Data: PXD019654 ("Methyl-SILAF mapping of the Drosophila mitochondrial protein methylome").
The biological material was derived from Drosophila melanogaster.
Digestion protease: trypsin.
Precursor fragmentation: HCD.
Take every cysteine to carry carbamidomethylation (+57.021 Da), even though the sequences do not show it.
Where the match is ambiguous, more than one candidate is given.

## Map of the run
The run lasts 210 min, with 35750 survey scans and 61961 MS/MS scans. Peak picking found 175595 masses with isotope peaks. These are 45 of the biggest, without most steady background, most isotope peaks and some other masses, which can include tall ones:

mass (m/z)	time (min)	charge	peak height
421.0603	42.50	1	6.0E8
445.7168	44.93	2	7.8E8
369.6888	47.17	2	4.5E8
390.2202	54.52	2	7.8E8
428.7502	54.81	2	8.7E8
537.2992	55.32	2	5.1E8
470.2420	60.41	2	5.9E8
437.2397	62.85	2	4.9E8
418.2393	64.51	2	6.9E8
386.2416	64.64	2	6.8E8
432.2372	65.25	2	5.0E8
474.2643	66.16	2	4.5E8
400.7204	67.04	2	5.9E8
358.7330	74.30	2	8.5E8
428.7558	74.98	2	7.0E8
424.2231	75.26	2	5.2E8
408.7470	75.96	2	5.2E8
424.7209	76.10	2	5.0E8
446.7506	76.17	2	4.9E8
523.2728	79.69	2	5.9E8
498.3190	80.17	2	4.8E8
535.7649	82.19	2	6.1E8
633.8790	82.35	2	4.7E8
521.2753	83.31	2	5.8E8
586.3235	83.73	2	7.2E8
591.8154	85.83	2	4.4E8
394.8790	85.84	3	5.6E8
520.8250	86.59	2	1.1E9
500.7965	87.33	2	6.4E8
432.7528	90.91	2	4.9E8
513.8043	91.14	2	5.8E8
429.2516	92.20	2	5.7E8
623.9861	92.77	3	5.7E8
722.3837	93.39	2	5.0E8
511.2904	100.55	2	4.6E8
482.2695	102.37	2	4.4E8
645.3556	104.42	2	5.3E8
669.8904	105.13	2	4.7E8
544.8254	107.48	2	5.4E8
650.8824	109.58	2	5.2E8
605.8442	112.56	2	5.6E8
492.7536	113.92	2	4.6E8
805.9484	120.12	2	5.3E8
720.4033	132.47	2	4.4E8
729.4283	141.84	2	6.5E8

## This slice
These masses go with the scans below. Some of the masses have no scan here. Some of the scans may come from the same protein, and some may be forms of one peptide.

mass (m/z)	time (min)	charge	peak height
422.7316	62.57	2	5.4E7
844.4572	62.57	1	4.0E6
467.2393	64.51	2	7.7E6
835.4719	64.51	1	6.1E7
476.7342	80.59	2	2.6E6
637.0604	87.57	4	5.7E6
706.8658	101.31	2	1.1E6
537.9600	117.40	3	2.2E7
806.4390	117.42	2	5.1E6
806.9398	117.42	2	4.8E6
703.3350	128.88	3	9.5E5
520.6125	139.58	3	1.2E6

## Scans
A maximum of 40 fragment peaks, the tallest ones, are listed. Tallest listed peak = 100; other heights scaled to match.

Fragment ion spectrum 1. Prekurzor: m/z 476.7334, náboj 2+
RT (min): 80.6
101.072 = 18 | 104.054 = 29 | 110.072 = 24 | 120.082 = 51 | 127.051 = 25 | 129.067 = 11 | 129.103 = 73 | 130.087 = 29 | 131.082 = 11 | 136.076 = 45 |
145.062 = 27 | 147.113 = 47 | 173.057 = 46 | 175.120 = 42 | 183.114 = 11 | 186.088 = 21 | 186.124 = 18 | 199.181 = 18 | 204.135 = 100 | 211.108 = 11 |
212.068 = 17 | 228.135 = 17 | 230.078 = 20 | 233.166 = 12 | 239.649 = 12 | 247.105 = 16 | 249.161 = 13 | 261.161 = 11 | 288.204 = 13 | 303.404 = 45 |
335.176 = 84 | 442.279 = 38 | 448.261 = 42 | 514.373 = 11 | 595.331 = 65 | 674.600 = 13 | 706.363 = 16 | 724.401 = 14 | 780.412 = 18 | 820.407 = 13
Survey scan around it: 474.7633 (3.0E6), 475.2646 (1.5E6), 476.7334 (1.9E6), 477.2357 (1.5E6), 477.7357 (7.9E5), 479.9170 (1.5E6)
Candidates: {"N[+0.9840]GGQFLMGK": "95%"}
From: GH23390p (Dmel\CG6028, Q95SI7)
Ions assigned: y1 (147.113), y2 (204.135), y3 (335.176), y4 (448.261), y5 (595.331), y7 (780.412), b2 (173.057), b3 (230.078), y1-H2O (129.103), y1-NH3 (130.087), y2-H2O (186.124), y6-NH3 (706.363), y8-NH3 (820.407), b3-H2O (212.068), a2 (145.062), internal-GQ (186.088), internal-FL-CO (233.166), internal-FL (261.161), imm. Q (101.072), imm. M (104.054), imm. F (120.082)

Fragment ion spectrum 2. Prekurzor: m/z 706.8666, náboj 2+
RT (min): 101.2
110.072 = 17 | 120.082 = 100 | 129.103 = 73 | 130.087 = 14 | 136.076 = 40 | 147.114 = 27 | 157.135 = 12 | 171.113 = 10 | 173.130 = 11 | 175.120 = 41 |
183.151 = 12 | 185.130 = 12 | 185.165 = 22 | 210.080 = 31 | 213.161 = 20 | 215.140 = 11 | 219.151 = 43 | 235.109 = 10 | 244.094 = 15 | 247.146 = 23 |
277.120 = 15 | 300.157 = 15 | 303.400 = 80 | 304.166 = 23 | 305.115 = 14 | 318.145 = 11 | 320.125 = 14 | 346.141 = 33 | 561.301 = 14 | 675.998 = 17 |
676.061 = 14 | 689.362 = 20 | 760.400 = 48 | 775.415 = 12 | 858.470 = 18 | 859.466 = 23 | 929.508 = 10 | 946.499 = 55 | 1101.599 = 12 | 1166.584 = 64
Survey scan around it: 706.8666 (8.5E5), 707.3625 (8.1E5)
Candidates: {"VFGYSVAQDISAR": "99%"}
From: GH23390p (Dmel\CG6028, Q95SI7)
Ions assigned: y1 (175.120), y5 (561.301), y6 (689.362), y7 (760.400), y8 (859.466), y9 (946.499), y11 (1166.584), b2 (247.146), b3 (304.166), a2 (219.151), internal-VA (171.113), internal-QD (244.094), imm. F (120.082), imm. Y (136.076)

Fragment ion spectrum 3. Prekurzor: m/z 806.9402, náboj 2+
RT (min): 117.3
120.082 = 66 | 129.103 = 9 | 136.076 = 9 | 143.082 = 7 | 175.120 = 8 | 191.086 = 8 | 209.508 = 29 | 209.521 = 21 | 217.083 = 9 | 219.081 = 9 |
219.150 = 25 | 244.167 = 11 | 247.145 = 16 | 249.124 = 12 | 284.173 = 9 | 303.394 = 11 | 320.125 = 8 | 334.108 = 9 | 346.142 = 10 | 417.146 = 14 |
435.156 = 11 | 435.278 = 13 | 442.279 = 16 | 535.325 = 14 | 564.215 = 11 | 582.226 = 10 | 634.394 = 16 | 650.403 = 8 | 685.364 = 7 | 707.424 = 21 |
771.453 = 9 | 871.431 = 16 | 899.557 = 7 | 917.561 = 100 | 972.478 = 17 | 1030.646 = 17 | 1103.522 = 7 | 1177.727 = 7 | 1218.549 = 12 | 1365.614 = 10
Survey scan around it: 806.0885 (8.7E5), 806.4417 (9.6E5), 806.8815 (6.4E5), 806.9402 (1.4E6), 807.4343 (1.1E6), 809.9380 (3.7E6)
Candidates: {"SMDTFLPLGPAVVHK at M+1": "99%"}
From: GH23390p (Dmel\CG6028, Q95SI7)
Ions assigned: y2 (284.173), y6 (650.403), y7 (707.424), y9 (917.561), y10 (1030.646), b2 (219.081), b3 (334.108), b4 (435.156), b5 (582.226), y1-H2O (129.103), b4-H2O (417.146), b5-H2O (564.215), a2 (191.086), internal-DT (217.083), internal-TF (249.124), internal-PLGPAV (535.325), imm. F (120.082)

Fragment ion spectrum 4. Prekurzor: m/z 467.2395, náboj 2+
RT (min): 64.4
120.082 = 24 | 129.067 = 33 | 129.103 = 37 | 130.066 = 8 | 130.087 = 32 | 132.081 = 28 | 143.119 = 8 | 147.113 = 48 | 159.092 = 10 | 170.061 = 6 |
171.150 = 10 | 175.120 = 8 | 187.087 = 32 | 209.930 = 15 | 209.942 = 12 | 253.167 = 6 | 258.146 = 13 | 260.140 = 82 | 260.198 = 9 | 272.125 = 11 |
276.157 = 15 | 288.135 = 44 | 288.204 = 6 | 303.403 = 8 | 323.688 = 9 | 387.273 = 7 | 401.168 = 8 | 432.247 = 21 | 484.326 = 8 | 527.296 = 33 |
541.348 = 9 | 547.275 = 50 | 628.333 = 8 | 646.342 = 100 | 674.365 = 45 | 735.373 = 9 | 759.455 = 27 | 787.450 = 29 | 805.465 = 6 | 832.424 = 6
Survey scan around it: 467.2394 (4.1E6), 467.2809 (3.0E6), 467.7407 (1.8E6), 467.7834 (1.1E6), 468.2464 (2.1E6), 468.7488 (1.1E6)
Candidates: {"TWVN[+0.9840]GVEK": "99%"}
From: GH23390p (Dmel\CG6028, Q95SI7)
Ions assigned: y1 (147.113), y2 (276.157), y4 (432.247), y5 (547.275), y6 (646.342), y7 (832.424), b2 (288.135), y1-H2O (129.103), y1-NH3 (130.087), y2-H2O (258.146), y6-H2O (628.333), a2 (260.140), internal-VN[+0.9840]G (272.125), internal-N[+0.9840]GVE (401.168), imm. W (159.092)

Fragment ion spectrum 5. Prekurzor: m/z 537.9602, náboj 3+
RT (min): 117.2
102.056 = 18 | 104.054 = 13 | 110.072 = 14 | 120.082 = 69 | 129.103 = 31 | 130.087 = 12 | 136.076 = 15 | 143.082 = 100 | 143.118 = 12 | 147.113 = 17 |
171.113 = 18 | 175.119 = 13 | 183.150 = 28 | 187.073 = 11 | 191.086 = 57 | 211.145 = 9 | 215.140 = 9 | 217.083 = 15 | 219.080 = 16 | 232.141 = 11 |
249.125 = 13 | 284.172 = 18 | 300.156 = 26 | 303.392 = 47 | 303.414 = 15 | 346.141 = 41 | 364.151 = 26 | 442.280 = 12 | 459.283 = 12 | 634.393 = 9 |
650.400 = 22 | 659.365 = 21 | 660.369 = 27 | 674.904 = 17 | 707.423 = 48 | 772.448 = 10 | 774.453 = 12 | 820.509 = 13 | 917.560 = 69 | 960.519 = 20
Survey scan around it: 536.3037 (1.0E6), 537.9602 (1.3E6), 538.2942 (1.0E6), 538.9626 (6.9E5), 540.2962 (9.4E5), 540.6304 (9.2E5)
Candidates: {"SMDTFLPLGPAVVHK": "99%"}
From: GH23390p (Dmel\CG6028, Q95SI7)
Ions assigned: y1 (147.113), y2 (284.172), y6 (650.400), y7 (707.423), y8 (820.509), y9 (917.560), y9++ (459.283), b2 (219.080), y1-H2O (129.103), y1-NH3 (130.087), a2 (191.086), internal-DTF-H2O (346.141), internal-DTF (364.151), imm. M (104.054), imm. H (110.072), imm. F (120.082)

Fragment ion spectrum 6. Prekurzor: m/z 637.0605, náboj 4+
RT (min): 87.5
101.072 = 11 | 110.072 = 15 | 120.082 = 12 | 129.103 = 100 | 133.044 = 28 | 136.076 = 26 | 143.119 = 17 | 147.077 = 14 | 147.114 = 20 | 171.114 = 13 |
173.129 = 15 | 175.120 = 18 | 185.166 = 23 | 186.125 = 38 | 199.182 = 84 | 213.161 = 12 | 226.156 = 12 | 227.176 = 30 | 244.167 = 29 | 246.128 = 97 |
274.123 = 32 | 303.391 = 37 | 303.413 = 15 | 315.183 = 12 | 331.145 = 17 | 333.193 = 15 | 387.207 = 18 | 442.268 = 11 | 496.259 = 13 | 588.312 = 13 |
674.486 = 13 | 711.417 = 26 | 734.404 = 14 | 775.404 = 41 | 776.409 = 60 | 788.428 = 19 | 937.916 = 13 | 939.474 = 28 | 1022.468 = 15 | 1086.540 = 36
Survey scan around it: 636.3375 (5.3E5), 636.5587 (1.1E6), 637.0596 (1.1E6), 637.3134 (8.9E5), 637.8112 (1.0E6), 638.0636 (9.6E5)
Candidates: {"IICIGLNYQDHCDEQNKPTPK at M+2": "85%"}
From: GH23390p (Dmel\CG6028, Q95SI7)
Ions assigned: y1 (147.114), y2 (244.167), y4 (442.268), y17++ (1022.468), b2 (227.176), b3 (387.207), y1-H2O (129.103), y2-H2O (226.156), a2 (199.182), internal-CIG (331.145), imm. Q (101.072), imm. H (110.072), imm. C(cam) (133.044), imm. Y (136.076)

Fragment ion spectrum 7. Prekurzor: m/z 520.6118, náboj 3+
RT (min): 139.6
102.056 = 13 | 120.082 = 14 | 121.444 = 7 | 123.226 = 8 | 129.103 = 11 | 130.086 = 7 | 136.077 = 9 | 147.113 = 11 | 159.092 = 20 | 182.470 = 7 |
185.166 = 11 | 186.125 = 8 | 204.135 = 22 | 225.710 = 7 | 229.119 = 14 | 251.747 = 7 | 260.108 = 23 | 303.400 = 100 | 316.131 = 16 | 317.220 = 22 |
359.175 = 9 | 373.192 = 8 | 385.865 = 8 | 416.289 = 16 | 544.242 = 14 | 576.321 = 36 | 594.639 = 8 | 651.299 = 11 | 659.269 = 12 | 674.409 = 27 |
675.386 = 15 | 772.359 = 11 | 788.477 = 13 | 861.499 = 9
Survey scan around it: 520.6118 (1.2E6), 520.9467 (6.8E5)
Candidates: {"IDWEVELVCVIGK": "99%"}
From: GH23390p (Dmel\CG6028, Q95SI7)
Ions assigned: y1 (147.113), y2 (204.135), y3 (317.220), y4 (416.289), y5 (576.321), y6 (675.386), y7 (788.477), b2 (229.119), b4 (544.242), b6 (772.359), y1-H2O (129.103), y1-NH3 (130.086), y2-H2O (186.125), internal-VCV (359.175), internal-LVC (373.192), imm. E (102.056), imm. W (159.092)

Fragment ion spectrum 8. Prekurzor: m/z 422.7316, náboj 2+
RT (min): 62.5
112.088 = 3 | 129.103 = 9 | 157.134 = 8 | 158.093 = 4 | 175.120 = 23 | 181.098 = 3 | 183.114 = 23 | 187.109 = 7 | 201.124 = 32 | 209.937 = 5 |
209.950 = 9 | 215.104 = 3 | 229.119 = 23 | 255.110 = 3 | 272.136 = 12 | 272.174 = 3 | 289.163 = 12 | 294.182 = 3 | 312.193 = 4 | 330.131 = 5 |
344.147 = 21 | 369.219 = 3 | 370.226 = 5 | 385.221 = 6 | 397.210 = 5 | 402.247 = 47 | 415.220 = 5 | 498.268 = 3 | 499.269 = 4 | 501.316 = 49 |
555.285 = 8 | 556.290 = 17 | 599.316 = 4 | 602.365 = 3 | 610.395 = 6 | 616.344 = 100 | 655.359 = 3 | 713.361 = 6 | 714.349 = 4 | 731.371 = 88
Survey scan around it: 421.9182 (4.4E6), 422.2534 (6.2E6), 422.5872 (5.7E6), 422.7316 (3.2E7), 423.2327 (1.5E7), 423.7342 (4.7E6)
Candidates: {"LDDVINR": "99%"}
From: GH23390p (Dmel\CG6028, Q95SI7)
Ions assigned: y1 (175.120), y2 (289.163), y3 (402.247), y4 (501.316), y5 (616.344), y6 (731.371), b2 (229.119), b3 (344.147), y1-NH3 (158.093), y2-NH3 (272.136), y3-NH3 (385.221), y5-NH3 (599.316), y6-H2O (713.361), y6-NH3 (714.349), a2 (201.124), internal-DV-CO (187.109), internal-DV (215.104), internal-DDV (330.131), imm. R-NH3 (112.088)

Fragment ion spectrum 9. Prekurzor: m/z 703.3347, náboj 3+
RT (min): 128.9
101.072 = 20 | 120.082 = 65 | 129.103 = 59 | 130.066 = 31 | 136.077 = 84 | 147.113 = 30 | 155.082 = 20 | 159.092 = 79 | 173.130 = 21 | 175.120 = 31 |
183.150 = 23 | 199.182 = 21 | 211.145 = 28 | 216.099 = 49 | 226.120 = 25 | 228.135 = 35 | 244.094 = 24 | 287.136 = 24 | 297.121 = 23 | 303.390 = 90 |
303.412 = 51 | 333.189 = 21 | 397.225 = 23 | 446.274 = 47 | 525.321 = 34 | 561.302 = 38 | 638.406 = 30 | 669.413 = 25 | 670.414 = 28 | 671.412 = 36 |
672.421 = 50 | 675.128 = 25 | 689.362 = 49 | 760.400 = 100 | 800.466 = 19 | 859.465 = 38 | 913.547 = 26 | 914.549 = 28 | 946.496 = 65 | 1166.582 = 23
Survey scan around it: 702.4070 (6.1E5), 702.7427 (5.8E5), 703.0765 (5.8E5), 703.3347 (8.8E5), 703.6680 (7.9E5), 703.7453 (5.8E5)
Relative to scan 2, the neutral mass is about 695.26 Da heavier. Recurring here: scan 2's y1, y5, y6, y7, y8, y9 and y11.
Candidates: {"SQAMDYVFGYSVAQDISAR": "99%"}
From: GH23390p (Dmel\CG6028, Q95SI7)
Ions assigned: y1 (175.120), y3 (333.189), y4 (446.274), y5 (561.302), y6 (689.362), y7 (760.400), y8 (859.465), y9 (946.496), y11 (1166.582), b2 (216.099), b3 (287.136), internal-QD (244.094), imm. Q (101.072), imm. F (120.082), imm. Y (136.077)

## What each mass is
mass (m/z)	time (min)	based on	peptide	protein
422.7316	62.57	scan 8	LDDVINR	GH23390p (Q95SI7)
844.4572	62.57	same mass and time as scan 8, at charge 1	LDDVINR	GH23390p (Q95SI7)
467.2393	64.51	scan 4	TWVN[+0.9840]GVEK	GH23390p (Q95SI7)
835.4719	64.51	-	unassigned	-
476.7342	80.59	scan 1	N[+0.9840]GGQFLMGK	GH23390p (Q95SI7)
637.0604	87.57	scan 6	IICIGLNYQDHCDEQNKPTPK at M+2	GH23390p (Q95SI7)
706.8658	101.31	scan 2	VFGYSVAQDISAR	GH23390p (Q95SI7)
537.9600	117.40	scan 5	SMDTFLPLGPAVVHK	GH23390p (Q95SI7)
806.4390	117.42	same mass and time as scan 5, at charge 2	SMDTFLPLGPAVVHK	GH23390p (Q95SI7)
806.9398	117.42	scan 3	SMDTFLPLGPAVVHK at M+1	GH23390p (Q95SI7)
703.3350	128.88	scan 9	SQAMDYVFGYSVAQDISAR	GH23390p (Q95SI7)
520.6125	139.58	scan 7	IDWEVELVCVIGK	GH23390p (Q95SI7)

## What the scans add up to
- Scans 1, 2, 3, 4, 5, 6, 7, 8 and 9: 8 peptides of GH23390p (Dmel\CG6028, Q95SI7). These scans cover residues 85-105, 133-145, 153-171, 178-201, 214-221 and 233-239 of its 293 residues.